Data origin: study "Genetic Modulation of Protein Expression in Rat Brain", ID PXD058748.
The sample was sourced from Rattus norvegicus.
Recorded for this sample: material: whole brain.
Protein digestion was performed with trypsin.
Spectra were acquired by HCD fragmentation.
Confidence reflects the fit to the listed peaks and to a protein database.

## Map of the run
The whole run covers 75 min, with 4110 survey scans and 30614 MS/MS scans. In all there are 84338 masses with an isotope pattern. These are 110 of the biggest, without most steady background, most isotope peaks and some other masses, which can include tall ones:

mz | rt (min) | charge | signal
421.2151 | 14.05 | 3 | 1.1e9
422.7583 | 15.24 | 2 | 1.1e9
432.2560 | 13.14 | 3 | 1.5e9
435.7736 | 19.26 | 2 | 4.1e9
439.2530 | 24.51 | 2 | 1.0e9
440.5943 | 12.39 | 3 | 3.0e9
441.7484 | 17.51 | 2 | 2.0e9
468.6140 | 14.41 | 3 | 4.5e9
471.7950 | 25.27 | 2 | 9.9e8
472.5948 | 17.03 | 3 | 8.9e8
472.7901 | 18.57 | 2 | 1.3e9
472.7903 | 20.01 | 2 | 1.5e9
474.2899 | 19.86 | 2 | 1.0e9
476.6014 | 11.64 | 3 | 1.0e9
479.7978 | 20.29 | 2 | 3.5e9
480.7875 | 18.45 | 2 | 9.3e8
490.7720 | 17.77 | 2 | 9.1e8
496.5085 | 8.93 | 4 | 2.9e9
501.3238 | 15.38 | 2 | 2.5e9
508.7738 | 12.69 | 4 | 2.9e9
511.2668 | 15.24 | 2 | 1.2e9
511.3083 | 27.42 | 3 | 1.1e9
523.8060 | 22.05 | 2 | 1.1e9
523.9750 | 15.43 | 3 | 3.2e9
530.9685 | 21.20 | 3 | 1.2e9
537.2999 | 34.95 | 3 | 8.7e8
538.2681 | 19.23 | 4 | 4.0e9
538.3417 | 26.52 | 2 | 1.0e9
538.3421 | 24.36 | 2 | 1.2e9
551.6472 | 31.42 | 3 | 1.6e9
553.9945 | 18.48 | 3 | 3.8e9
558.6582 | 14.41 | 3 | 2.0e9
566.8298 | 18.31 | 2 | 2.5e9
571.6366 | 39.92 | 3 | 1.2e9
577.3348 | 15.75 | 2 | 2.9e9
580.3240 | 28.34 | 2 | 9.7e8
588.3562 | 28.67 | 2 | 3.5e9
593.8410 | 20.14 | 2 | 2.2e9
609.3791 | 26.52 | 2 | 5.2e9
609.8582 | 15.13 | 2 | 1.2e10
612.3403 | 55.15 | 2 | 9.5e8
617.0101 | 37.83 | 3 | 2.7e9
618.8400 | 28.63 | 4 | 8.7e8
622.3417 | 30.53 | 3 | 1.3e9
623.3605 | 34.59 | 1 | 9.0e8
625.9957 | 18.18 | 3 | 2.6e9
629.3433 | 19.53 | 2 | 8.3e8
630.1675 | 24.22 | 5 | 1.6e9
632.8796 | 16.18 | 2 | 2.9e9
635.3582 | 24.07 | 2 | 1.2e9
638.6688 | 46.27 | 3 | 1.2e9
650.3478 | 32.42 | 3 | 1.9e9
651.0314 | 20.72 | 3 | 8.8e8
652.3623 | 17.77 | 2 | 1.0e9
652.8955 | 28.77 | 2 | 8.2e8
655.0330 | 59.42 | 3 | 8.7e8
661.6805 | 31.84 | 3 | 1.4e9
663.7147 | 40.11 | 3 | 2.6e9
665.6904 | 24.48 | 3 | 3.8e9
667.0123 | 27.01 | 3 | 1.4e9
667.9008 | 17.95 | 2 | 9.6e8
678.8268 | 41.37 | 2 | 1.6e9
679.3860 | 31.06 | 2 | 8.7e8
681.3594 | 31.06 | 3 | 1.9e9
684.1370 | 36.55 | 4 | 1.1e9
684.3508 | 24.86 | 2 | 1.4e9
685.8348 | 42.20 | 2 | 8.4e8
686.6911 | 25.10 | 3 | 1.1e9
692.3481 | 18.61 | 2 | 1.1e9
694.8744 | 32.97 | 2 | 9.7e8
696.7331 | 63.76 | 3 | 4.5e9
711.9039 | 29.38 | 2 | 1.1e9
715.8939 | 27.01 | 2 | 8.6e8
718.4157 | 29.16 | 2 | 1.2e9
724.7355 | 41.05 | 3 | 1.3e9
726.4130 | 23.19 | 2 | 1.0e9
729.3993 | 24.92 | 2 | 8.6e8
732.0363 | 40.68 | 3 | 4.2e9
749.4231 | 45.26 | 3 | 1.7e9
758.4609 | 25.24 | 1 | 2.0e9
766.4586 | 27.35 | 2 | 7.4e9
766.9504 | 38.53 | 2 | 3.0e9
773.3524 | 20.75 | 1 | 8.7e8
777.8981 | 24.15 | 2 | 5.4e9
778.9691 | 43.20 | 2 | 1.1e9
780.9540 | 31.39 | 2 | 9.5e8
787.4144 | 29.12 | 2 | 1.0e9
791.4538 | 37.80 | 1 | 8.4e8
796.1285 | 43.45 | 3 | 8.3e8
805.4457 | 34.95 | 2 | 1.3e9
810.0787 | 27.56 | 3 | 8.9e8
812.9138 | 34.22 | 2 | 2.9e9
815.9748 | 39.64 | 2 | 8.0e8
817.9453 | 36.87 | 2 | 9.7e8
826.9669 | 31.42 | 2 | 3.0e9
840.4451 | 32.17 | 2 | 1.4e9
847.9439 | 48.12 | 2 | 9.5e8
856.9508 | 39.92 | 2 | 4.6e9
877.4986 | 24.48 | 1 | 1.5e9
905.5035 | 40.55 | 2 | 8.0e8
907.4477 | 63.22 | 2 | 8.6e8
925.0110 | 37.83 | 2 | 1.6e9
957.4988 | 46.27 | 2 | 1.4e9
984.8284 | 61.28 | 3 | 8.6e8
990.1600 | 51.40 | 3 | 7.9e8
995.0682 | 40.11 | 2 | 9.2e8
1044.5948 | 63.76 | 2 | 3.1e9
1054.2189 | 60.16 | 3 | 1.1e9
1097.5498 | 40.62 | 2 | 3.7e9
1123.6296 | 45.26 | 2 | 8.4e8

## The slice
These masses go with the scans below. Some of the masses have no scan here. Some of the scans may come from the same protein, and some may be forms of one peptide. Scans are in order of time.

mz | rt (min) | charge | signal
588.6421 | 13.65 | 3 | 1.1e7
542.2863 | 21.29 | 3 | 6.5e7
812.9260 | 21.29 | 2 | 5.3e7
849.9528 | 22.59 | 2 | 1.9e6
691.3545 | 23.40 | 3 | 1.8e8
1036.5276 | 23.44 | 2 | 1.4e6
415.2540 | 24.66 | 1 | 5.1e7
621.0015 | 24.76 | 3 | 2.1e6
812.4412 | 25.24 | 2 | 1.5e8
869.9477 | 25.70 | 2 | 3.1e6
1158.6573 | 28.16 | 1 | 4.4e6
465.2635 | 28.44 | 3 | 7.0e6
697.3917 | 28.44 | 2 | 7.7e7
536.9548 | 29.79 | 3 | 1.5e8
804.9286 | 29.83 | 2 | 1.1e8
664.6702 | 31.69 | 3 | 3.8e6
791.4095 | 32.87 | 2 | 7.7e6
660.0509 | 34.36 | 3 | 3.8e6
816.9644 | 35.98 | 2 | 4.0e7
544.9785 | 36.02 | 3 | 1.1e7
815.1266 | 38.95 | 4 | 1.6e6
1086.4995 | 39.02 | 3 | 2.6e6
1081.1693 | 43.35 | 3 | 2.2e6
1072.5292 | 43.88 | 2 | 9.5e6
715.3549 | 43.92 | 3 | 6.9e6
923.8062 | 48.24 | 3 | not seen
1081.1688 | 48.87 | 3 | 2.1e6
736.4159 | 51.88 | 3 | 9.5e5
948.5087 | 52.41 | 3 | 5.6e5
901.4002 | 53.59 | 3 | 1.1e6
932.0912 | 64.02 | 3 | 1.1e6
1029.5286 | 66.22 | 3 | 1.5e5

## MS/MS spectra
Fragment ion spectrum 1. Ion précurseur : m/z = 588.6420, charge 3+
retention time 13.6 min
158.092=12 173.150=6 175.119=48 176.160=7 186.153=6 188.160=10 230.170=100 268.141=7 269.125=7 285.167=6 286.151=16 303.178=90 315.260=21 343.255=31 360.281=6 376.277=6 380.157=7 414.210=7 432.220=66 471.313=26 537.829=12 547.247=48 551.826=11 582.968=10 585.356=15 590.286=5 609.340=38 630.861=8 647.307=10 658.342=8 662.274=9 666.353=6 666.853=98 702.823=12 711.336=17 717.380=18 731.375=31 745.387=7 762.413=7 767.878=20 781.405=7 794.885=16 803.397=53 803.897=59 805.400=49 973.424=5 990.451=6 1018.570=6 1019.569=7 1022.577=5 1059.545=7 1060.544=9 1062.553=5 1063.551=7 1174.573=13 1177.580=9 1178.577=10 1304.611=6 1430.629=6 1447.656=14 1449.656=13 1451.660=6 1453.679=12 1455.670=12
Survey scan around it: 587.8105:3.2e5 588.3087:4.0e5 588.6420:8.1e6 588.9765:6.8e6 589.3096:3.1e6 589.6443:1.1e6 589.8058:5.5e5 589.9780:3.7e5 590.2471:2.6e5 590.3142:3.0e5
Ions assigned: 175.12 y1 +R; 303.18 y2 +Q; 432.22 y3 +E; 547.25 y4 +D; 662.27 y5 +D; 590.29 y7(2+) +C[Carbamidomethyl]K[TMT6plex]; 647.31 y8(2+) +N; 711.34 y9(2+) +Q; 343.26 b1 +[TMT6plex]-L; 471.31 b2 +Q; 585.36 b3 +N; 745.39 b4 +C[Carbamidomethyl]; 551.83 b5(2+) +K[TMT6plex]; 609.34 b6(2+) +D; 666.85 b7(2+) +D; 731.38 b8(2+) +E; 158.09 y1-NH3; 285.17 y2-H2O; 286.15 y2-NH3; 414.21 y3-H2O; 702.82 y9-NH3(2+); 658.34 b7-NH3(2+); 315.26 a1; 582.97 p-NH3(3+); 230.17 cleaved tag
Candidate sequences:
1. [TMT6plex]-LQNC[Carbamidomethyl]K[TMT6plex]DDEQR	confident

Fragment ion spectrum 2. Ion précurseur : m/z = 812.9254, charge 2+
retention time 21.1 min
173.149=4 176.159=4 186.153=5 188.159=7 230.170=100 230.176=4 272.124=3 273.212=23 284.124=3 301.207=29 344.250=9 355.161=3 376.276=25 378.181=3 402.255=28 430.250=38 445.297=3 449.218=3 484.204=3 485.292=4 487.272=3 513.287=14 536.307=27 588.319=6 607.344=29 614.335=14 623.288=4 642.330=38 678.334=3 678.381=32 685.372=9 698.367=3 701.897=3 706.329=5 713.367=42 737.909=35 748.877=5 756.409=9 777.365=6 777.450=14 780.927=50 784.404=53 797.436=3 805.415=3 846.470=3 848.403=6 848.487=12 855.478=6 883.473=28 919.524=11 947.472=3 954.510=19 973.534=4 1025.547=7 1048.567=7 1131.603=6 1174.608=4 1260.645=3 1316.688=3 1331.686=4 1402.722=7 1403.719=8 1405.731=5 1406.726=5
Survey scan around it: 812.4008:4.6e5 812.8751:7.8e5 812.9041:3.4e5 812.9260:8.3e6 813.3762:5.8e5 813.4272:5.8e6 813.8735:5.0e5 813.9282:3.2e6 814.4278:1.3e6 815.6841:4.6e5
Ions assigned: 376.28 y1 +K[TMT6plex]; 536.31 y2 +C[Carbamidomethyl]; 607.34 y3 +A; 678.38 y4 +A; 777.45 y5 +V; 848.49 y6 +A; 919.52 y7 +A; 1048.57 y8 +E; 301.21 b1 +[TMT6plex]-A; 430.25 b2 +E; 706.33 b4 +M[Oxidation]E; 777.37 b5 +A; 848.40 b6 +A; 947.47 b7 +V; 1131.60 y9-CH4SO; 1260.65 y10-CH4SO; 513.29 b3-CH4SO; 642.33 b4-CH4SO; 713.37 b5-CH4SO; 784.40 b6-CH4SO; 883.47 b7-CH4SO; 954.51 b8-CH4SO; 1025.55 b9-CH4SO; 273.21 a1; 402.26 a2; 678.33 a4; 780.93 p-CH4SO(2+); 272.12 EAA internal; 230.17 cleaved tag
Candidate sequences:
1. [TMT6plex]-AEM[Oxidation]EAAVAAC[Carbamidomethyl]K[TMT6plex]	confident

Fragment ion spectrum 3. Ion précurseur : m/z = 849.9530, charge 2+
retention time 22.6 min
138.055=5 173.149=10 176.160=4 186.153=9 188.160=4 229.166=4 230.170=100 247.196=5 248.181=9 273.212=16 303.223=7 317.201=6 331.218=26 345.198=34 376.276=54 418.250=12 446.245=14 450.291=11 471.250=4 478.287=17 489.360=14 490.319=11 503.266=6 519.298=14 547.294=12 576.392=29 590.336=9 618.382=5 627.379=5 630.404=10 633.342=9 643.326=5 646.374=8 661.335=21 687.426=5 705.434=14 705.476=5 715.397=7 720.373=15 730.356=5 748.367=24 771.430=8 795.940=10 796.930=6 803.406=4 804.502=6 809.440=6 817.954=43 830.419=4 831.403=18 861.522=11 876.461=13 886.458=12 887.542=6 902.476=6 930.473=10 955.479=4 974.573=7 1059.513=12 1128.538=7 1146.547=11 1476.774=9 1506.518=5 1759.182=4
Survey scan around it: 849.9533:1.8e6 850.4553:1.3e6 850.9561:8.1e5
Ions assigned: 376.28 y1 +K[TMT6plex]; 489.36 y2 +I; 576.39 y3 +S; 705.43 y4 +E; 804.50 y5 +V; 345.20 b1 +[TMT6plex]-D; 446.25 b2 +T; 547.29 b3 +T; 661.34 b4 +N; 748.37 b5 +S; 687.43 y4-H2O; 887.54 y6-CH4SO; 974.57 y7-CH4SO; 643.33 b4-H2O; 730.36 b5-H2O; 831.40 b6-CH4SO; 930.47 b7-CH4SO; 1059.51 b8-CH4SO; 1146.55 b9-CH4SO; 317.20 a1; 418.25 a2; 519.30 a3; 633.34 a4; 720.37 a5; 817.95 p-CH4SO(2+); 230.17 cleaved tag
Candidate sequences:
1. [TMT6plex]-DTTNSM[Oxidation]VESIK[TMT6plex]	confident

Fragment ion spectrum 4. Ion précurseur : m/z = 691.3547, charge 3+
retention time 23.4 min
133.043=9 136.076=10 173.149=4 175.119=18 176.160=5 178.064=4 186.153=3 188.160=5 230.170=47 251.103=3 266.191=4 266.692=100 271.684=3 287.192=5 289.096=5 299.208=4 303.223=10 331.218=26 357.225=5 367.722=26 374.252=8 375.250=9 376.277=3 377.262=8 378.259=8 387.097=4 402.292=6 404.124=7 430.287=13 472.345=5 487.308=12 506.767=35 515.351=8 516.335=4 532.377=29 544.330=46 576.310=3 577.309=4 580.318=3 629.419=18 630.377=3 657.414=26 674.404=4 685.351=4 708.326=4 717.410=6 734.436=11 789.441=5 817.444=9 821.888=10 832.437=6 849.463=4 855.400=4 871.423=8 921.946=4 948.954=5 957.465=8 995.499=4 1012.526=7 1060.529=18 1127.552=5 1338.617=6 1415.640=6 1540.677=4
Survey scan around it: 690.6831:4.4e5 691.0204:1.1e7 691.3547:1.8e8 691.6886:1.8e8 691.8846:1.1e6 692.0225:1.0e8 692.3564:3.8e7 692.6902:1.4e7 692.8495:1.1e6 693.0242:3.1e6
Ions assigned: 175.12 y1 +R; 532.38 y2 +K[TMT6plex]; 266.69 y2(2+); 734.44 y4 +SD; 367.72 y4(2+); 849.46 y5 +D; 1012.53 y6 +Y; 506.77 y6(2+); 1127.55 y7 +D; 1415.64 y9 +C[Carbamidomethyl]Q; 708.33 y9(2+); 821.89 y12(2+) +GGI; 871.42 y13(2+) +V; 331.22 b1 +[TMT6plex]-T; 430.29 b2 +V; 487.31 b3 +G; 544.33 b4 +G; 657.41 b5 +I; 817.44 b6 +C[Carbamidomethyl]; 1060.53 b8 +QD; 1338.62 b10 +YD; 1540.68 b12 +SD; 515.35 y2-NH3; 630.38 y3-NH3; 717.41 y4-NH3; 832.44 y5-NH3; 995.50 y6-NH3; 303.22 a1; 402.29 a2; 516.34 a4; 629.42 a5; 685.35 p-H2O(3+); 289.10 C[Carbamidomethyl]Q internal; 404.12 C[Carbamidomethyl]QD internal; 133.04 imm(C(cam)); 136.08 imm(Y); 230.17 cleaved tag
Candidate sequences:
1. [TMT6plex]-TVGGIC[Carbamidomethyl]QDYDSDK[TMT6plex]R	confident

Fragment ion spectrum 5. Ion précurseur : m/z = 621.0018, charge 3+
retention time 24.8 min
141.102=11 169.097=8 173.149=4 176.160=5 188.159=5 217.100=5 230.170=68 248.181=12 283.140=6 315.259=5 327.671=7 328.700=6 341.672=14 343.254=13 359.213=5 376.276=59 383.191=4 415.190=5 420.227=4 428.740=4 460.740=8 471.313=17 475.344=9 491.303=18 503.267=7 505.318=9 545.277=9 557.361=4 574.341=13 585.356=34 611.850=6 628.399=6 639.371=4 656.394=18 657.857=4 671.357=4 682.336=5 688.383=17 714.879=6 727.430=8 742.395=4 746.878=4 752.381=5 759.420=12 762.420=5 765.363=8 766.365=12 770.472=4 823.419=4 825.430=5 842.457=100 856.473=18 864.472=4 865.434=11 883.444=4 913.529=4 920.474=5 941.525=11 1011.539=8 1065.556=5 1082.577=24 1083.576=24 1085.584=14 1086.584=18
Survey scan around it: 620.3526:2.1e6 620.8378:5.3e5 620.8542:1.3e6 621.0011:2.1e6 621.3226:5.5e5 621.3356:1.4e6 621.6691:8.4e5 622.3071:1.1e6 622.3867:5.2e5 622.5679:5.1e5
Ions assigned: 376.28 y1 +K[TMT6plex]; 491.30 y2 +D; 752.38 y4 +NM[Oxidation]; 823.42 y5 +A; 920.47 y6 +P; 460.74 y6(2+); 343.25 b1 +[TMT6plex]-L; 471.31 b2 +Q; 585.36 b3 +N; 656.39 b4 +A; 727.43 b5 +A; 842.46 b6 +D; 941.53 b7 +V; 574.34 y3-CH4SO; 688.38 y4-CH4SO; 759.42 y5-CH4SO; 856.47 y6-CH4SO; 428.74 y6-CH4SO(2+); 639.37 b4-NH3; 825.43 b6-NH3; 315.26 a1; 557.36 a3; 628.40 a4; 913.53 a7; 141.10 PA-CO internal; 169.10 PA internal; 283.14 PAN internal; 383.19 ADVP internal; 230.17 cleaved tag
Candidate sequences:
1. [TMT6plex]-LQNAADVPANM[Oxidation]DK[TMT6plex]	confident

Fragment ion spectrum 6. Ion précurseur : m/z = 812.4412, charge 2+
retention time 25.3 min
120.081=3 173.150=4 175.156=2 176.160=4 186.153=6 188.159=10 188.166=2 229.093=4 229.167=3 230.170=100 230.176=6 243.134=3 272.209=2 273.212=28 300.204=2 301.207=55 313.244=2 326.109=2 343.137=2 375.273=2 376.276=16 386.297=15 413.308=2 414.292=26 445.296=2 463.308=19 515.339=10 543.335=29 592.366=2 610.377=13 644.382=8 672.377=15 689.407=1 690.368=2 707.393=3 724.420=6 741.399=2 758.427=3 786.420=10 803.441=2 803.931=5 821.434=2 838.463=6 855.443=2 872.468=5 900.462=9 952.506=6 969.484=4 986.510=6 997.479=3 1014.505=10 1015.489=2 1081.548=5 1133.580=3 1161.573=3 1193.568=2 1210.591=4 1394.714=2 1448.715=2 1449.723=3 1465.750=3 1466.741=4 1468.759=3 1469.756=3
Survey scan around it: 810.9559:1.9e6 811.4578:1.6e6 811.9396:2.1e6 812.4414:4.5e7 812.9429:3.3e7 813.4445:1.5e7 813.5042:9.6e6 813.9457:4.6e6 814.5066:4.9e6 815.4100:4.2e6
Ions assigned: 376.28 y1 +K[TMT6plex]; 463.31 y2 +S; 610.38 y3 +F; 724.42 y4 +N; 838.46 y5 +N; 952.51 y6 +N; 1081.55 y7 +E; 1210.59 y8 +E; 301.21 b1 +[TMT6plex]-A; 414.29 b2 +I; 543.34 b3 +E; 672.38 b4 +E; 786.42 b5 +N; 900.46 b6 +N; 1014.51 b7 +N; 1161.57 b8 +F; 445.30 y2-H2O; 592.37 y3-H2O; 707.39 y4-NH3; 821.43 y5-NH3; 1193.57 y8-NH3; 997.48 b7-NH3; 273.21 a1; 386.30 a2; 515.34 a3; 644.38 a4; 758.43 a5; 872.47 a6; 986.51 a7; 1133.58 a8; 803.44 p-H2O(2+); 803.93 p-NH3(2+); 229.09 NN internal; 243.13 IE internal; 343.14 NNN internal; 120.08 imm(F); 230.17 cleaved tag
Candidate sequences:
1. [TMT6plex]-AIEENNNFSK[TMT6plex]	leaning
2. [TMT6plex]-ALEENNNFSK[TMT6plex]	doubtful
The sequence fits with Ile and with Leu.

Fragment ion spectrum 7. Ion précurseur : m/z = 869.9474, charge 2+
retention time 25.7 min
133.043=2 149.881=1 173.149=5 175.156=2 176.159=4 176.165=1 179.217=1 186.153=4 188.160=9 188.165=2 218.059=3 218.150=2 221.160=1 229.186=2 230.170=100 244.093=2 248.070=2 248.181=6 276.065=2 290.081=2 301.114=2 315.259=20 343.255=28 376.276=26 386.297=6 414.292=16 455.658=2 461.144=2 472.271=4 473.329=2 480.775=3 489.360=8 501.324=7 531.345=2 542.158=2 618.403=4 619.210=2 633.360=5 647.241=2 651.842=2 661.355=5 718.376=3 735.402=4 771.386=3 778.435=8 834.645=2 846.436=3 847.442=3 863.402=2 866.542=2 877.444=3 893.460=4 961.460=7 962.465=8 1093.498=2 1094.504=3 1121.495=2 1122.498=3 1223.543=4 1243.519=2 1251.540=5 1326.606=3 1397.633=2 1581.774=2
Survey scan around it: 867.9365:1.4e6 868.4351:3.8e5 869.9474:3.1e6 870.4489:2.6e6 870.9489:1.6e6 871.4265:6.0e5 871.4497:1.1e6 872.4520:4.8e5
Ions assigned: 376.28 y1 +K[TMT6plex]; 489.36 y2 +I; 618.40 y3 +E; 778.44 y4 +C[Carbamidomethyl]; 893.46 y5 +D; 343.26 b1 +[TMT6plex]-L; 414.29 b2 +A; 501.32 b3 +S; 661.36 b4 +C[Carbamidomethyl]; 718.38 b5 +G; 846.44 b6 +Q; 961.46 b7 +D; 1121.50 b8 +C[Carbamidomethyl]; 315.26 a1; 386.30 a2; 473.33 a3; 633.36 a4; 1093.50 a8; 301.11 GQD internal; 461.14 C[Carbamidomethyl]GQD internal; 133.04 imm(C(cam)); 230.17 cleaved tag; 847.44 b6 M+1; 962.47 b7 M+1; 1094.50 a8 M+1
Candidate sequences:
1. [TMT6plex]-LASC[Carbamidomethyl]GQDC[Carbamidomethyl]EIK[TMT6plex]	confident

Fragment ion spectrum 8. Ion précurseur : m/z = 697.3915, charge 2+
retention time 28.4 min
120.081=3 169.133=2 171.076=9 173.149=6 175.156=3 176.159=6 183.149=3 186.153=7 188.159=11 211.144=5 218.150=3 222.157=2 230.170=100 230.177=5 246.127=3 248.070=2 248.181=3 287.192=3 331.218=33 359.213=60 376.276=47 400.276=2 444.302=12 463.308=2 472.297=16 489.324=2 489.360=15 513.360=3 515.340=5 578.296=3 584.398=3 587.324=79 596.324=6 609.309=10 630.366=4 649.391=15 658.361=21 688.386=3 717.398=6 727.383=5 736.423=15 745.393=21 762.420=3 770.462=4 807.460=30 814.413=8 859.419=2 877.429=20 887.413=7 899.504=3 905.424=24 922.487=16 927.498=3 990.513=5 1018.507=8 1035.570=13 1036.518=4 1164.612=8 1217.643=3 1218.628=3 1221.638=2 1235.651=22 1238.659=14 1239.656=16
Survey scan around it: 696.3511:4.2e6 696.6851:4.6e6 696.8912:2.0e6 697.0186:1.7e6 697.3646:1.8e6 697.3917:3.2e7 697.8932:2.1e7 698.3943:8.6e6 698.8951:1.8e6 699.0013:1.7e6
Ions assigned: 376.28 y1 +K[TMT6plex]; 489.36 y2 +I; 649.39 y3 +C[Carbamidomethyl]; 736.42 y4 +S; 807.46 y5 +A; 922.49 y6 +D; 1035.57 y7 +I; 359.21 b1 +[TMT6plex]-E; 472.30 b2 +I; 587.32 b3 +D; 658.36 b4 +A; 745.39 b5 +S; 905.42 b6 +C[Carbamidomethyl]; 1018.51 b7 +I; 727.38 b5-H2O; 887.41 b6-H2O; 331.22 a1; 444.30 a2; 630.37 a4; 717.40 a5; 877.43 a6; 990.51 a7; 688.39 p-H2O(2+); 248.07 SC[Carbamidomethyl] internal; 230.17 cleaved tag
Candidate sequences:
1. [TMT6plex]-EIDASC[Carbamidomethyl]IK[TMT6plex]	fairly confident
2. [TMT6plex]-ELDASC[Carbamidomethyl]IK[TMT6plex]	doubtful
The sequence fits with Ile and with Leu.

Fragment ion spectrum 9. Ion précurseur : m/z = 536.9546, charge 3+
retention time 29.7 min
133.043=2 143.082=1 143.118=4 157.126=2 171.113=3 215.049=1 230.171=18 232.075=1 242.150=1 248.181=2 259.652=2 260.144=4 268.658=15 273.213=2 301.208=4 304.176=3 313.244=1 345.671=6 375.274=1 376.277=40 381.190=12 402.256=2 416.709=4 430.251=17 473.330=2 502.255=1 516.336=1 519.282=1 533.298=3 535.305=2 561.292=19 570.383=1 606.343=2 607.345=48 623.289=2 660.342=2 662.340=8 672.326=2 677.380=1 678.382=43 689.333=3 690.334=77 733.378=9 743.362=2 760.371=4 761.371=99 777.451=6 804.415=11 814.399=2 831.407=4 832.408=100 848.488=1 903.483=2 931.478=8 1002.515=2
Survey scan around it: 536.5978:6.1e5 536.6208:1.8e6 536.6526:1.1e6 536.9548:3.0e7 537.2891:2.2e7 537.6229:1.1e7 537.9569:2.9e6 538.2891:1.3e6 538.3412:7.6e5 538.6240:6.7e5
Relative to scan 2, the neutral mass is about 15.99 Da lighter. Shared peaks include that scan's b1, b2, y1, y3, y4, y5 and y6. Shifted by that mass: scan 2's b4 to 690.33, b5 to 761.37, b6 to 832.41, b7 to 931.48.
Ions assigned: 376.28 y1 +K[TMT6plex]; 268.66 y2(2+) +C[Carbamidomethyl]; 607.35 y3 +A; 304.18 y3(2+); 678.38 y4 +A; 777.45 y5 +V; 848.49 y6 +A; 301.21 b1 +[TMT6plex]-A; 430.25 b2 +E; 561.29 b3 +M; 690.33 b4 +E; 761.37 b5 +A; 832.41 b6 +A; 931.48 b7 +V; 1002.52 b8 +A; 519.28 y2-NH3; 260.14 y2-NH3(2+); 672.33 b4-H2O; 743.36 b5-H2O; 814.40 b6-H2O; 273.21 a1; 402.26 a2; 533.30 a3; 662.34 a4; 733.38 a5; 804.42 a6; 903.48 a7; 143.08 AA internal; 143.12 AV-CO internal; 171.11 AV internal; 232.08 AC[Carbamidomethyl] internal; 242.15 AAV internal; 133.04 imm(C(cam)); 230.17 cleaved tag
Candidate sequences:
1. [TMT6plex]-AEMEAAVAAC[Carbamidomethyl]K[TMT6plex]	confident

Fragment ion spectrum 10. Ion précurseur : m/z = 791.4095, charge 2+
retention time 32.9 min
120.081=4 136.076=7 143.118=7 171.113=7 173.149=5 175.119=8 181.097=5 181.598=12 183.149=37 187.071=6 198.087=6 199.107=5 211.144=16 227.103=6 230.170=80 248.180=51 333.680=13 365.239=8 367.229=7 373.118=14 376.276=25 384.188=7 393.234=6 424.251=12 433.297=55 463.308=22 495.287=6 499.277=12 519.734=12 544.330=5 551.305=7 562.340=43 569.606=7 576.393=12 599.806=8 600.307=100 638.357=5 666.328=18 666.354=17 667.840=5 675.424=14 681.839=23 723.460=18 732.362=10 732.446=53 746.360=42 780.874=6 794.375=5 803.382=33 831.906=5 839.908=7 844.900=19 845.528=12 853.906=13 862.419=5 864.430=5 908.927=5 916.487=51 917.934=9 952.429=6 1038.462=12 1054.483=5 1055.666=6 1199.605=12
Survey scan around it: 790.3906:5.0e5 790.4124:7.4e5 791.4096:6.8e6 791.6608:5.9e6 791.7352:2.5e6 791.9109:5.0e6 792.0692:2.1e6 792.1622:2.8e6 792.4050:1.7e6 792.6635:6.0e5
Ions assigned: 175.12 y1 +R; 916.49 y8; 393.23 b1 +[TMT6plex]-Y; 551.31 b3 +SA; 666.33 b4 +D; 864.43 b6 +PT; 384.19 y3-NH3; 365.24 a1; 120.08 imm(F); 136.08 imm(Y); 230.17 cleaved tag
Candidate sequences:
1. [TMT6plex]-YSADPTVFAPER	fairly confident
Likely also present: [TMT6plex]-GHAGNPC[Carbamidomethyl]DPTDEGIFISK[TMT6plex] (3+), giving 376.28 y1; 424.25 b2; 463.31 y2; 495.29 b3; 576.39 y3; 666.35 b5; 723.46 y4; 1038.46 b8

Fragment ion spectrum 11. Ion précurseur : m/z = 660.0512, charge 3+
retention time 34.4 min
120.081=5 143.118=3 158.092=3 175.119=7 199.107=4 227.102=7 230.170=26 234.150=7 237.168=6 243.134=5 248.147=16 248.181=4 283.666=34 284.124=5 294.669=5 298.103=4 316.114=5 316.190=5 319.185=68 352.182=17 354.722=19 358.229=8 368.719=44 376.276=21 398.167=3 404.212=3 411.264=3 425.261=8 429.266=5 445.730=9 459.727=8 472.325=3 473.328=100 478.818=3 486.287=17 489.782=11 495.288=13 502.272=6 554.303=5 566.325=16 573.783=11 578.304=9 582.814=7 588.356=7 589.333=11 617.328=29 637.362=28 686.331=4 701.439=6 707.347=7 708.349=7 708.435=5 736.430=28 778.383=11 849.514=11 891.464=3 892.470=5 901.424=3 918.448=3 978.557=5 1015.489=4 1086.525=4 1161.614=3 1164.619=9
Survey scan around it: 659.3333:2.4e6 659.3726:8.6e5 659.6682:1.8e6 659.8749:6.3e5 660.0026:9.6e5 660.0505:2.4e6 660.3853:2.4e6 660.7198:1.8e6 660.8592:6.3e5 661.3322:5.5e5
Ions assigned: 376.28 y1 +K[TMT6plex]; 473.33 y2 +P; 237.17 y2(2+); 588.36 y3 +D; 701.44 y4 +L; 358.23 b1 +[TMT6plex]-Q; 495.29 b2 +H; 248.15 b2(2+); 566.33 b3 +A; 283.67 b3(2+); 637.36 b4 +A; 319.19 b4(2+); 736.43 b5 +V; 368.72 b5(2+); 849.51 b6 +L; 425.26 b6(2+); 978.56 b7 +E; 489.78 b7(2+); 554.30 b8(2+) +E; 1164.62 b9 +G; 582.81 b9(2+); 708.44 a5; 243.13 LE internal; 298.10 EEG-H2O internal; 316.11 EEG internal; 230.17 cleaved tag
Candidate sequences:
1. [TMT6plex]-QHAAVLEEGILDPK[TMT6plex]	confident
Likely also present: [TMT6plex]-AQGMPEGGGALAEGFQAR (3+), giving 175.12 y1; 429.27 b2; 486.29 b3; 578.30 y5; 617.33 b4; 707.35 y6; 778.38 y7; 891.46 y8

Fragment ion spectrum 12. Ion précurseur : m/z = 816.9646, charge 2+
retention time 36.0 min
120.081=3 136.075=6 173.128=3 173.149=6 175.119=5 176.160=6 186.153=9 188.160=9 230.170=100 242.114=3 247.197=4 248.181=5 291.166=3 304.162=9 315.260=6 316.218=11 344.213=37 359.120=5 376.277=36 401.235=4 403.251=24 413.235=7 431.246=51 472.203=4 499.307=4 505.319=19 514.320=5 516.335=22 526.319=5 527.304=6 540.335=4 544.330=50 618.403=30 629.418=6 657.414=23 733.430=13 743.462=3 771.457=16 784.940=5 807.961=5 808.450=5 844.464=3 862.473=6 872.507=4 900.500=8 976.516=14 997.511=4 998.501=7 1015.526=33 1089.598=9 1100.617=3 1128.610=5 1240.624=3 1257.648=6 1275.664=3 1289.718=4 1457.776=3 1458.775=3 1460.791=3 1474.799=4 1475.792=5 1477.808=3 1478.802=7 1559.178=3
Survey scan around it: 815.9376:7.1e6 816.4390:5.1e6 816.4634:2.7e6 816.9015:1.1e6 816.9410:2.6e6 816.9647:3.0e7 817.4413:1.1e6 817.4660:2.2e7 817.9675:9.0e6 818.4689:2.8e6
Ions assigned: 376.28 y1 +K[TMT6plex]; 505.32 y2 +E; 618.40 y3 +L; 733.43 y4 +D; 862.47 y5 +E; 976.52 y6 +N; 1089.60 y7 +L; 1289.72 y9 +SL; 344.21 b1 +[TMT6plex]-N; 431.25 b2 +S; 544.33 b3 +L; 657.41 b4 +L; 771.46 b5 +N; 900.50 b6 +E; 1015.53 b7 +D; 1128.61 b8 +L; 1257.65 b9 +E; 844.46 y5-H2O; 413.24 b2-H2O; 526.32 b3-H2O; 527.30 b3-NH3; 997.51 b7-H2O; 998.50 b7-NH3; 1240.62 b9-NH3; 316.22 a1; 403.25 a2; 516.34 a3; 629.42 a4; 743.46 a5; 872.51 a6; 1100.62 a8; 807.96 p-H2O(2+); 808.45 p-NH3(2+); 359.12 NED internal; 472.20 LNED internal; 230.17 cleaved tag
Candidate sequences:
1. [TMT6plex]-NSLLNEDLEK[TMT6plex]	confident

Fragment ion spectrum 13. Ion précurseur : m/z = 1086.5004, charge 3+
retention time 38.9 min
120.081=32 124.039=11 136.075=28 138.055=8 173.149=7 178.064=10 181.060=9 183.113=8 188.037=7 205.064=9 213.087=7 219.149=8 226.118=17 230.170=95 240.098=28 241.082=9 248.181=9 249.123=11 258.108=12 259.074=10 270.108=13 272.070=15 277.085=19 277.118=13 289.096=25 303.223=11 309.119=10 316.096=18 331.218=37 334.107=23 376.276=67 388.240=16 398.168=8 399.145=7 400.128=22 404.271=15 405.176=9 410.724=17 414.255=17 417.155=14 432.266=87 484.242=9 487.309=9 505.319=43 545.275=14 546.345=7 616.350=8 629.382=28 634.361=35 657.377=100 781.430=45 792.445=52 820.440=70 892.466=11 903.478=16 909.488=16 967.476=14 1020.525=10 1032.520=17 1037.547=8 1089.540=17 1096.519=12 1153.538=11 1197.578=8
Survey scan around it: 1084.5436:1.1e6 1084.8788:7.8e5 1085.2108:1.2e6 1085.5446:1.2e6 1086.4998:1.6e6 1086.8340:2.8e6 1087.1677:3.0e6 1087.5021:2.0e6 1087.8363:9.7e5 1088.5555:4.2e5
Ions assigned: 376.28 y1 +K[TMT6plex]; 505.32 y2 +E; 634.36 y3 +E; 781.43 y4 +F; 909.49 y5 +Q; 1037.55 y6 +Q; 1197.58 y7 +C[Carbamidomethyl]; 331.22 b1 +[TMT6plex]-T; 432.27 b2 +T; 657.38 b4 +PQ; 820.44 b5 +Y; 967.48 b6 +M[Oxidation]; 1096.52 b7 +E; 1153.54 b8 +G; 487.31 y2-H2O; 616.35 y3-H2O; 892.47 y5-NH3; 1020.53 y6-NH3; 414.26 b2-H2O; 903.48 b6-CH4SO; 1032.52 b7-CH4SO; 1089.54 b8-CH4SO; 303.22 a1; 404.27 a2; 629.38 a4; 792.45 a5; 205.06 GM[Oxidation] internal; 226.12 PQ internal; 240.10 EQ-H2O internal; 249.12 FE-CO internal; 258.11 EQ internal; 259.07 M[Oxidation]E-H2O internal; 277.09 M[Oxidation]E internal; 277.12 FE internal; 289.10 QC[Carbamidomethyl] internal; 316.10 M[Oxidation]EG-H2O internal; 334.11 M[Oxidation]EG internal; 405.18 FEQ internal; 417.16 QC[Carbamidomethyl]Q internal; 120.08 imm(F); 136.08 imm(Y); 230.17 cleaved tag
Candidate sequences:
1. [TMT6plex]-TTPQYM[Oxidation]EGM[Oxidation]EQVFEQC[Carbamidomethyl]QQFEEK[TMT6plex]	confident

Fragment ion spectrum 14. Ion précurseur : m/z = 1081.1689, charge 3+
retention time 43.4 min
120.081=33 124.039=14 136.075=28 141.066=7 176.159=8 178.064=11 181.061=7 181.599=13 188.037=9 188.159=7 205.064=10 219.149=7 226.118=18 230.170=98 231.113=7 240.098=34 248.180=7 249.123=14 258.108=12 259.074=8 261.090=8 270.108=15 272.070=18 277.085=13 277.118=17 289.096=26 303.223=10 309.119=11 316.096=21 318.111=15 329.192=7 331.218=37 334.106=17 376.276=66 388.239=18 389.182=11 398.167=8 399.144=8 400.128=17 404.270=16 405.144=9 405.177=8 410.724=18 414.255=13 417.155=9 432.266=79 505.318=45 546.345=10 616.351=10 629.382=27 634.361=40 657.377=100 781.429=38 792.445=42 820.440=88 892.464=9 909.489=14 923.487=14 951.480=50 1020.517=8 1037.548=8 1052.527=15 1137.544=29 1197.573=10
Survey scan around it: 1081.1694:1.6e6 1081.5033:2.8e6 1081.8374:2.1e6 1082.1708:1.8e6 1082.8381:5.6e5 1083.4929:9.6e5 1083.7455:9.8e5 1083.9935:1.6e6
Compared with scan 13, this peptide measures about 15.99 Da lighter. Recurring here: that scan's b5, y1, y2, y3, y4, y5, y6 and y7. Shifted by that mass: scan 13's b6 to 951.48, b8 to 1137.54.
Ions assigned: 376.28 y1 +K[TMT6plex]; 505.32 y2 +E; 634.36 y3 +E; 781.43 y4 +F; 909.49 y5 +Q; 1037.55 y6 +Q; 1197.57 y7 +C[Carbamidomethyl]; 331.22 b1 +[TMT6plex]-T; 432.27 b2 +T; 657.38 b4 +PQ; 820.44 b5 +Y; 951.48 b6 +M; 1137.54 b8 +EG; 616.35 y3-H2O; 892.46 y5-NH3; 1020.52 y6-NH3; 414.26 b2-H2O; 303.22 a1; 404.27 a2; 629.38 a4; 792.45 a5; 923.49 a6; 205.06 GM[Oxidation] internal; 226.12 PQ internal; 240.10 EQ-H2O internal; 249.12 FE-CO internal; 258.11 EQ internal; 259.07 M[Oxidation]E-H2O internal; 261.09 ME internal; 277.09 M[Oxidation]E internal; 277.12 FE internal; 289.10 QC[Carbamidomethyl] internal; 316.10 EGM[Oxidation]-H2O internal; 318.11 MEG internal; 334.11 EGM[Oxidation] internal; 389.18 PQY internal; 405.14 M[Oxidation]EQ internal; 405.18 FEQ internal; 417.16 QC[Carbamidomethyl]Q internal; 120.08 imm(F); 136.08 imm(Y); 230.17 cleaved tag
Candidate sequences:
1. [TMT6plex]-TTPQYMEGM[Oxidation]EQVFEQC[Carbamidomethyl]QQFEEK[TMT6plex]	confident

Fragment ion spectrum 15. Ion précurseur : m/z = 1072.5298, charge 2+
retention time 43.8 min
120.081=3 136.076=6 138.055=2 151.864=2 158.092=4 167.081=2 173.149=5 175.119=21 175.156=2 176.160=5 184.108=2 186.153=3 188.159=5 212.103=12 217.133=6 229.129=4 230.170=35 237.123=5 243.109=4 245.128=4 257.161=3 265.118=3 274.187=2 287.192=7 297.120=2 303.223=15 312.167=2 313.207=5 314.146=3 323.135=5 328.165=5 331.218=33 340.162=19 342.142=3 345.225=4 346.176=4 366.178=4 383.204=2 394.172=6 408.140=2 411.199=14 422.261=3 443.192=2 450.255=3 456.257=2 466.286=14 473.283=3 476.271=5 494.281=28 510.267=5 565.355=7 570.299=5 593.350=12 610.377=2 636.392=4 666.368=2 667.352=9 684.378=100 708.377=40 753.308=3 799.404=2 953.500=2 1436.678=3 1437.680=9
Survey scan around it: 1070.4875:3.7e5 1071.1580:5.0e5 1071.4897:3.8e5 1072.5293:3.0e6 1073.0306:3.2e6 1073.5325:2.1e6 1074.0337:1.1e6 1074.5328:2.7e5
Ions assigned: 175.12 y1 +R; 274.19 y2 +V; 345.23 y3 +A; 473.28 y4 +Q; 684.38 y6 +PN; 799.40 y7 +D; 1436.68 y12; 331.22 b1 +[TMT6plex]-T; 494.28 b2 +Y; 593.35 b3 +V; 708.38 b4 +D; 158.09 y1-NH3; 257.16 y2-NH3; 456.26 y4-NH3; 570.30 y5-NH3; 667.35 y6-NH3; 476.27 b2-H2O; 303.22 a1; 466.29 a2; 565.36 a3; 184.11 PN-CO internal; 212.10 PN internal; 217.13 PF-CO internal; 237.12 TY-CO internal; 243.11 NQ internal; 245.13 PF internal; 265.12 TY internal; 314.15 NQA internal; 328.17 PFT-H2O internal; 340.16 PNQ internal; 346.18 PFT internal; 408.14 YED internal; 411.20 PNQA internal; 510.27 PNQAV internal; 753.31 PFTYED internal; 120.08 imm(F); 136.08 imm(Y); 230.17 cleaved tag
Candidate sequences:
1. [TMT6plex]-TYVDPFTYEDPNQAVR	confident

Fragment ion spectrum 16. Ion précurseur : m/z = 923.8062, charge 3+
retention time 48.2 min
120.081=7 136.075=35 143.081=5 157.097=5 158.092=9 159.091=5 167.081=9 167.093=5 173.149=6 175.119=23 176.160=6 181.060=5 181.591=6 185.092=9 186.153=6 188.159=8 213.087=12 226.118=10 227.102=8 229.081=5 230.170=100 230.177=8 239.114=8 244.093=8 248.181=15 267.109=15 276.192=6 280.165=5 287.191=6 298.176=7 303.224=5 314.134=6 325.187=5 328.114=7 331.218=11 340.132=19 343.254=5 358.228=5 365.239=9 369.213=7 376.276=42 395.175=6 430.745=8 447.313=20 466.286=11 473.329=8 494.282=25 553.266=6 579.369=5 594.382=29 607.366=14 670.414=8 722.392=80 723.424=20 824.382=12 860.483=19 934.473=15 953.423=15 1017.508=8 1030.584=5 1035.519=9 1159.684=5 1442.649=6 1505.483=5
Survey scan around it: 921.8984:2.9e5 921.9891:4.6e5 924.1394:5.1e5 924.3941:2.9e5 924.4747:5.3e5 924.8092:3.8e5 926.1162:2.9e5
Ions assigned: 376.28 y1 +K[TMT6plex]; 447.31 y2 +A; 594.38 y3 +F; 723.42 y4 +E; 860.48 y5 +H; 430.75 y5(2+); 1030.58 y7 +AV; 331.22 b1 +[TMT6plex]-T; 494.28 b2 +Y; 607.37 b3 +I; 722.39 b4 +D; 934.47 b6 +PD; 1035.52 b7 +T; 1442.65 b10 +YED; 1017.51 b7-H2O; 303.22 a1; 466.29 a2; 579.37 a3; 157.10 PS-CO internal; 167.08 PS-H2O internal; 185.09 PS internal; 213.09 DP internal; 239.11 HE-CO internal; 267.11 HE internal; 280.17 PSL-H2O internal; 298.18 PSL internal; 314.13 PDT internal; 328.11 DPD internal; 369.21 PSLA internal; 120.08 imm(F); 136.08 imm(Y); 230.17 cleaved tag
Candidate sequences:
1. [TMT6plex]-TYIDPDTYEDPSLAVHEFAK[TMT6plex]	confident

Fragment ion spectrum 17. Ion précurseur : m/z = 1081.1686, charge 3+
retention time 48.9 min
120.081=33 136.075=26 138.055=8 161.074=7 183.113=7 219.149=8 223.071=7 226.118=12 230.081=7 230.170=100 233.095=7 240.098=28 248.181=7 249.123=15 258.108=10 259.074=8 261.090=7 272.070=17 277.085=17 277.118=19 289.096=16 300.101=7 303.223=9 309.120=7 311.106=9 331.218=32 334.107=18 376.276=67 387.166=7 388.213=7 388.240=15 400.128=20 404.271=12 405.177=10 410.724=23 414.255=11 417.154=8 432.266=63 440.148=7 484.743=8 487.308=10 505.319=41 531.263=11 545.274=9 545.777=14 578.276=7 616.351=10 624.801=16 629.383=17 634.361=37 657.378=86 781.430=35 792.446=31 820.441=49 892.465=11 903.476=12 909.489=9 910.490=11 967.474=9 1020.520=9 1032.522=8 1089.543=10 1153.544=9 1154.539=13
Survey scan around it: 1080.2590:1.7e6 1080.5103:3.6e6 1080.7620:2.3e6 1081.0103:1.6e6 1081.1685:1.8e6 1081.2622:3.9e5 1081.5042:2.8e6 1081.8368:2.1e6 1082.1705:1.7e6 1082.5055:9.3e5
Same precursor as scan 14, but 6 min later. A modification may sit on another residue here, which would move the fragments between the two sites. Recurring here: scan 14's b2, b4, b5, y1, y2, y3, y4 and y5.
Ions assigned: 376.28 y1 +K[TMT6plex]; 505.32 y2 +E; 634.36 y3 +E; 781.43 y4 +F; 909.49 y5 +Q; 331.22 b1 +[TMT6plex]-T; 432.27 b2 +T; 657.38 b4 +PQ; 820.44 b5 +Y; 967.47 b6 +M[Oxidation]; 1153.54 b8 +EG; 487.31 y2-H2O; 616.35 y3-H2O; 892.47 y5-NH3; 1020.52 y6-NH3; 414.26 b2-H2O; 903.48 b6-CH4SO; 1032.52 b7-CH4SO; 1089.54 b8-CH4SO; 303.22 a1; 404.27 a2; 629.38 a4; 792.45 a5; 226.12 PQ internal; 233.10 ME-CO internal; 240.10 EQ-H2O internal; 249.12 FE-CO internal; 258.11 EQ internal; 259.07 M[Oxidation]E-H2O internal; 261.09 ME internal; 277.09 M[Oxidation]E internal; 277.12 FE internal; 289.10 QC[Carbamidomethyl] internal; 311.11 YM[Oxidation] internal; 334.11 M[Oxidation]EG internal; 387.17 FEQ-H2O internal; 405.18 FEQ internal; 417.15 QC[Carbamidomethyl]Q internal; 440.15 YM[Oxidation]E internal; 120.08 imm(F); 136.08 imm(Y); 230.17 cleaved tag; 910.49 y5 M+1; 1154.54 b8 M+1
Candidate sequences:
1. [TMT6plex]-TTPQYM[Oxidation]EGMEQVFEQC[Carbamidomethyl]QQFEEK[TMT6plex]	confident

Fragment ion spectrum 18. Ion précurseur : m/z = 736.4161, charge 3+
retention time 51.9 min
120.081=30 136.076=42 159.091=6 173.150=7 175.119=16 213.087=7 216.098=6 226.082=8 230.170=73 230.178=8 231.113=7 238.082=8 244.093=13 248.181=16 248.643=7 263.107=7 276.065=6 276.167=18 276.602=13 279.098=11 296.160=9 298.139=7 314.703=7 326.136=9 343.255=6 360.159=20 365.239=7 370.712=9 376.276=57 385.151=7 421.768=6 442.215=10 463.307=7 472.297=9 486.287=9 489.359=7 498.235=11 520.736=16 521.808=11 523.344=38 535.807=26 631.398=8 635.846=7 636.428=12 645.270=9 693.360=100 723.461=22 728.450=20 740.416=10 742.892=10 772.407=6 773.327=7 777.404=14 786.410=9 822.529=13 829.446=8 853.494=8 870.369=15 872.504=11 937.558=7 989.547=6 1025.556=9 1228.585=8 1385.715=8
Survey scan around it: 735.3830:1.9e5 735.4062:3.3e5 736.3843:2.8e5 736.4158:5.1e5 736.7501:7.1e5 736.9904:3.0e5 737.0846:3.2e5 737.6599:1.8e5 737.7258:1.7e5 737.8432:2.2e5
Ions assigned: 376.28 y1 +K[TMT6plex]; 523.34 y2 +F; 636.43 y3 +I; 723.46 y4 +S; 822.53 y5 +V; 937.56 y6 +D; 343.26 b1 +[TMT6plex]-I; 472.30 b2 +E; 314.70 b3(2+) +R; 535.81 b7(2+); 635.85 b9(2+) +AE; 1385.72 b10 +D; 693.36 b10(2+); 742.89 b11(2+) +V; 786.41 b12(2+) +S; 740.42 b4-NH3; 370.71 b4-NH3(2+); 853.49 b5-NH3; 777.40 b12-H2O(2+); 120.08 imm(F); 230.17 cleaved tag
Candidate sequences:
1. [TMT6plex]-IERELAEAEDVSIFK[TMT6plex]	confident

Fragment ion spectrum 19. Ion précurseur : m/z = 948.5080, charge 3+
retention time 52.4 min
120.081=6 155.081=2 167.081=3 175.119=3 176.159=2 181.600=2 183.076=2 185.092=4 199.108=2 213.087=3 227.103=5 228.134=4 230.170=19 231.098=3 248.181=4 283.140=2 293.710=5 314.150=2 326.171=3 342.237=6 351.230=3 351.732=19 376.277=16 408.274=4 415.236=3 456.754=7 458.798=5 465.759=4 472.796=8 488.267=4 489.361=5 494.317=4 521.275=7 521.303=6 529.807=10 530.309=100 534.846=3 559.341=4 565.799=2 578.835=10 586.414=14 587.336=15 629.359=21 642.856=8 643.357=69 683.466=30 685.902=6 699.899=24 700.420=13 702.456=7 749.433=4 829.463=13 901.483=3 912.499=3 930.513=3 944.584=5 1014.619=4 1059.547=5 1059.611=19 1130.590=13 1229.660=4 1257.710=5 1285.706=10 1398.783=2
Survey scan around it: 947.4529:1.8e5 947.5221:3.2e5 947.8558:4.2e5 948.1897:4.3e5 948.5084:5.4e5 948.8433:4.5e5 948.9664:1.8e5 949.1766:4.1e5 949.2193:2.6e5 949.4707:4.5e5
Ions assigned: 376.28 y1 +K[TMT6plex]; 489.36 y2 +L; 586.41 y3 +P; 293.71 y3(2+); 683.47 y4 +P; 342.24 y4(2+); 1014.62 y7 +PSF; 488.27 b3 +[TMT6plex]-NSG; 587.34 b4 +V; 700.42 b5 +L; 829.46 b6 +E; 930.51 b7 +T; 1059.55 b8 +E; 1130.59 b9 +A; 1229.66 b10 +V; 912.50 b7-H2O; 559.34 a4; 228.13 VAG internal; 120.08 imm(F); 230.17 cleaved tag
Candidate sequences:
1. [TMT6plex]-NSGVLETEAVVAGDEEPSFPPLK[TMT6plex]	confident

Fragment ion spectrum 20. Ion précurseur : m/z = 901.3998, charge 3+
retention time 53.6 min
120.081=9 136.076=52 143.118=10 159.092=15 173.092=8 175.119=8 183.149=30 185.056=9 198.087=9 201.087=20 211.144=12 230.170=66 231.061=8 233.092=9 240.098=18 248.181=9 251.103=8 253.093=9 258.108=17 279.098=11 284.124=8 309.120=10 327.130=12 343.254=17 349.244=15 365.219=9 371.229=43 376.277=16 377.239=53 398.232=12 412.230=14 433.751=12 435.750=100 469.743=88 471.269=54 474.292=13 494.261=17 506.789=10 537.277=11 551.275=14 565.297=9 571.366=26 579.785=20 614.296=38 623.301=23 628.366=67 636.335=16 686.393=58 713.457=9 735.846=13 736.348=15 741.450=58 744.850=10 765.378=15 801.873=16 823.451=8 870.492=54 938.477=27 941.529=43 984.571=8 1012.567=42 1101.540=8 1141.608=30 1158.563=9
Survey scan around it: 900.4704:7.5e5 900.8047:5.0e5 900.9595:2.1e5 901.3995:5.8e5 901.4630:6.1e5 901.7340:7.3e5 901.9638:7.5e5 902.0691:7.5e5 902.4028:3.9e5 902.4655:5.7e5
Ions assigned: 343.25 b1 +[TMT6plex]-L; 571.37 b3 +LD; 686.39 b4 +D; 823.45 b5 +H; 412.23 b5(2+); 938.48 b6 +D; 469.74 b6(2+); 1101.54 b7 +Y; 551.28 b7(2+); 1158.56 b8 +G; 579.79 b8(2+); 623.30 b9(2+) +S; 744.85 b11(2+) +WG; 801.87 b12(2+) +N; 614.30 b9-H2O(2+); 735.85 b11-H2O(2+); 136.08 imm(Y); 159.09 imm(W); 230.17 cleaved tag; 736.35 b11-H2O(2+) M+1
Candidate sequences:
1. [TMT6plex]-LLDDHDYGSWGNYNNPLYDDS	confident

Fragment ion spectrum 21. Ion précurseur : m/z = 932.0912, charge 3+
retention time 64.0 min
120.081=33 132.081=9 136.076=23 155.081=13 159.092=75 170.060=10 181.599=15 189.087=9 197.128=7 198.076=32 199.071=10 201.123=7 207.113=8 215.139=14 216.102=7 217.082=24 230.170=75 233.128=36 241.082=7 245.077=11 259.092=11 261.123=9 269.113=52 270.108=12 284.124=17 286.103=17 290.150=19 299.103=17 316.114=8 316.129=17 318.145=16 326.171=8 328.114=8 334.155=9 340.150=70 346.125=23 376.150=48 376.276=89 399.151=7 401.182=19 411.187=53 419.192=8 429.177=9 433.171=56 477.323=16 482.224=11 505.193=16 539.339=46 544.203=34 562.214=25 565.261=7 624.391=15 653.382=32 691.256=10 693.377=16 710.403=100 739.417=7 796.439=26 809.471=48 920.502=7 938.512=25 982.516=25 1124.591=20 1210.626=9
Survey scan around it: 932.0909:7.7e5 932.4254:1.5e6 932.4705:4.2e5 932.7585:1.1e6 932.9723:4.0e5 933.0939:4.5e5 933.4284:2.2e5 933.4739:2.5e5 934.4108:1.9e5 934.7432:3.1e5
Ions assigned: 376.28 y1 +K[TMT6plex]; 539.34 y2 +Y; 653.38 y3 +N; 710.40 y4 +G; 809.47 y5 +V; 938.51 y6 +E; 1124.59 y7 +W; 284.12 b3 +[Acetyl]-SGP; 562.21 b5 +YD; 691.26 b6 +E; 693.38 y4-NH3; 920.50 y6-H2O; 429.18 b4-H2O; 544.20 b5-H2O; 155.08 GP internal; 189.09 SE-CO internal; 197.13 IT-H2O internal; 199.07 SE-H2O internal; 215.14 IT internal; 217.08 SE internal; 233.13 PY-CO internal; 241.08 EE-H2O internal; 245.08 DE internal; 259.09 EE internal; 261.12 PY internal; 316.11 DEA internal; 316.13 WE internal; 318.15 GPY internal; 328.11 SEE-H2O internal; 334.16 FW internal; 346.13 SEE internal; 376.15 PYD internal; 433.17 GPYD internal; 505.19 PYDE internal; 120.08 imm(F); 136.08 imm(Y); 159.09 imm(W); 230.17 cleaved tag
Candidate sequences:
1. [Acetyl]-SGPYDEASEEITDSFWEVGNYK[TMT6plex]	fairly confident

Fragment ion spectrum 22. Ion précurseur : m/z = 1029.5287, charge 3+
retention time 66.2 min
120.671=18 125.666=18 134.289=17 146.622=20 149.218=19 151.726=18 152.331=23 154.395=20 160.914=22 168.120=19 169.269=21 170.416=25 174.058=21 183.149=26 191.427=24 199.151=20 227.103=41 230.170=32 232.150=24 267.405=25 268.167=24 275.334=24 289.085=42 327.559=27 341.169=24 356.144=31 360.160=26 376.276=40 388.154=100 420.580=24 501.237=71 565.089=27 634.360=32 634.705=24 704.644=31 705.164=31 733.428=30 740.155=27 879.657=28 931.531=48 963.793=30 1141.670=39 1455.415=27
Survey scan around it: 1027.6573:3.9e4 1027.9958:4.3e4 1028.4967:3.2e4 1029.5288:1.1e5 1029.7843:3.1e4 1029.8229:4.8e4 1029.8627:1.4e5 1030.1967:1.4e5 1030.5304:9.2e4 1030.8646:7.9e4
Ions assigned: 376.28 y1 +K[TMT6plex]; 634.36 y3 +EE; 733.43 y4 +V; 931.53 y6 +PT; 1141.67 y8 +PI; 174.06 b1 +[Acetyl]-M; 289.09 b2 +D; 388.15 b3 +V; 501.24 b4 +L; 360.16 a3; 356.14 PEE internal; 230.17 cleaved tag
Candidate sequences:
1. [Acetyl]-MDVLAEEFGSLTPEELAAPIPTVEEK[TMT6plex]	fairly confident

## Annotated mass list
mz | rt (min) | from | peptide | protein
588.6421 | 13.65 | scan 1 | [TMT6plex]-LQNC[Carbamidomethyl]K[TMT6plex]DDEQR | Osbpl9
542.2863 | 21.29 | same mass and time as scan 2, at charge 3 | [TMT6plex]-AEM[Oxidation]EAAVAAC[Carbamidomethyl]K[TMT6plex] | Aldh6a1
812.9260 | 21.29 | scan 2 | [TMT6plex]-AEM[Oxidation]EAAVAAC[Carbamidomethyl]K[TMT6plex] | Aldh6a1
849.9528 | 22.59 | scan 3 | [TMT6plex]-DTTNSM[Oxidation]VESIK[TMT6plex] | Osbpl9
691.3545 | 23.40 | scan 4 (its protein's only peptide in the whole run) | [TMT6plex]-TVGGIC[Carbamidomethyl]QDYDSDK[TMT6plex]R | Cpne6 (rests on one peptide)
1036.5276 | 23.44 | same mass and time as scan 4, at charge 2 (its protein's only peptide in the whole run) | [TMT6plex]-TVGGIC[Carbamidomethyl]QDYDSDK[TMT6plex]R | Cpne6 (rests on one peptide)
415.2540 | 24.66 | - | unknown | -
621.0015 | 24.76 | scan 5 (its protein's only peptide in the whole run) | [TMT6plex]-LQNAADVPANM[Oxidation]DK[TMT6plex] | Nt5c2 (rests on one peptide)
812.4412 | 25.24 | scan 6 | [TMT6plex]-AIEENNNFSK[TMT6plex] (I or L uncertain) | Stmn1 (or a close relative)
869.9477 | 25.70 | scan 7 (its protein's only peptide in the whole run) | [TMT6plex]-LASC[Carbamidomethyl]GQDC[Carbamidomethyl]EIK[TMT6plex] | Wdsub1 (rests on one peptide)
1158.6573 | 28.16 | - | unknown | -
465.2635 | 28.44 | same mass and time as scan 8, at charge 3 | [TMT6plex]-EIDASC[Carbamidomethyl]IK[TMT6plex] | Epha4
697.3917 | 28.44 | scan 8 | [TMT6plex]-EIDASC[Carbamidomethyl]IK[TMT6plex] | Epha4
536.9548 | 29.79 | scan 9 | [TMT6plex]-AEMEAAVAAC[Carbamidomethyl]K[TMT6plex] | Aldh6a1
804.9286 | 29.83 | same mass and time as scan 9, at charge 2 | [TMT6plex]-AEMEAAVAAC[Carbamidomethyl]K[TMT6plex] | Aldh6a1
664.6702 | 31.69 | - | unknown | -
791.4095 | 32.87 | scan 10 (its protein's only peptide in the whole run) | [TMT6plex]-YSADPTVFAPER | Erbb4 (rests on one peptide)
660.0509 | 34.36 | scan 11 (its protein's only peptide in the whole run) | [TMT6plex]-QHAAVLEEGILDPK[TMT6plex] | Papss2 (rests on one peptide)
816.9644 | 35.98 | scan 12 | [TMT6plex]-NSLLNEDLEK[TMT6plex] | Pacsin1
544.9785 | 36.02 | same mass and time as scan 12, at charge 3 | [TMT6plex]-NSLLNEDLEK[TMT6plex] | Pacsin1
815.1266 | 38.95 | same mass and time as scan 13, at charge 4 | [TMT6plex]-TTPQYM[Oxidation]EGM[Oxidation]EQVFEQC[Carbamidomethyl]QQFEEK[TMT6plex] | Pacsin1
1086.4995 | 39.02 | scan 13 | [TMT6plex]-TTPQYM[Oxidation]EGM[Oxidation]EQVFEQC[Carbamidomethyl]QQFEEK[TMT6plex] | Pacsin1
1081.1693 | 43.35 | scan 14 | [TMT6plex]-TTPQYMEGM[Oxidation]EQVFEQC[Carbamidomethyl]QQFEEK[TMT6plex] | Pacsin1
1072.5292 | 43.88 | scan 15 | [TMT6plex]-TYVDPFTYEDPNQAVR | Epha4
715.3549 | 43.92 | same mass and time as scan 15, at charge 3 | [TMT6plex]-TYVDPFTYEDPNQAVR | Epha4
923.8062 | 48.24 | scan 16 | [TMT6plex]-TYIDPDTYEDPSLAVHEFAK[TMT6plex] | a variant or close relative of Epha4
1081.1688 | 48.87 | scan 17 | [TMT6plex]-TTPQYM[Oxidation]EGMEQVFEQC[Carbamidomethyl]QQFEEK[TMT6plex] | Pacsin1
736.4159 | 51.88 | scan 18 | [TMT6plex]-IERELAEAEDVSIFK[TMT6plex] | Atp5me
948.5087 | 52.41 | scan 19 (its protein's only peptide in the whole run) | [TMT6plex]-NSGVLETEAVVAGDEEPSFPPLK[TMT6plex] | Dop1b (rests on one peptide)
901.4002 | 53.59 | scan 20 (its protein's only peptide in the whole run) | [TMT6plex]-LLDDHDYGSWGNYNNPLYDDS | Parm1 (rests on one peptide)
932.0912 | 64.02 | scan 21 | [Acetyl]-SGPYDEASEEITDSFWEVGNYK[TMT6plex] | Pacsin1
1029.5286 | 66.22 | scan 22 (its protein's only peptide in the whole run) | [Acetyl]-MDVLAEEFGSLTPEELAAPIPTVEEK[TMT6plex] | Polr3b (rests on one peptide)

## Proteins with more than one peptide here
- Scans 1 and 3: 2 peptides of Oxysterol-binding protein (Osbpl9, A0A8I6ANM6). These scans cover residues 167-176 and 184-194 of its 759 residues.
- Scans 8, 15 and 16: 3 peptides of receptor protein-tyrosine kinase (Epha4, D3ZZK3) or of its close relatives.
- Scans 12, 13, 14, 17 and 21: 3 peptides of Protein kinase C and casein kinase substrate in neurons protein 1 (Pacsin1, Q9Z0W5). These scans cover residues 2-23, 100-109 and 216-237 of its 441 residues.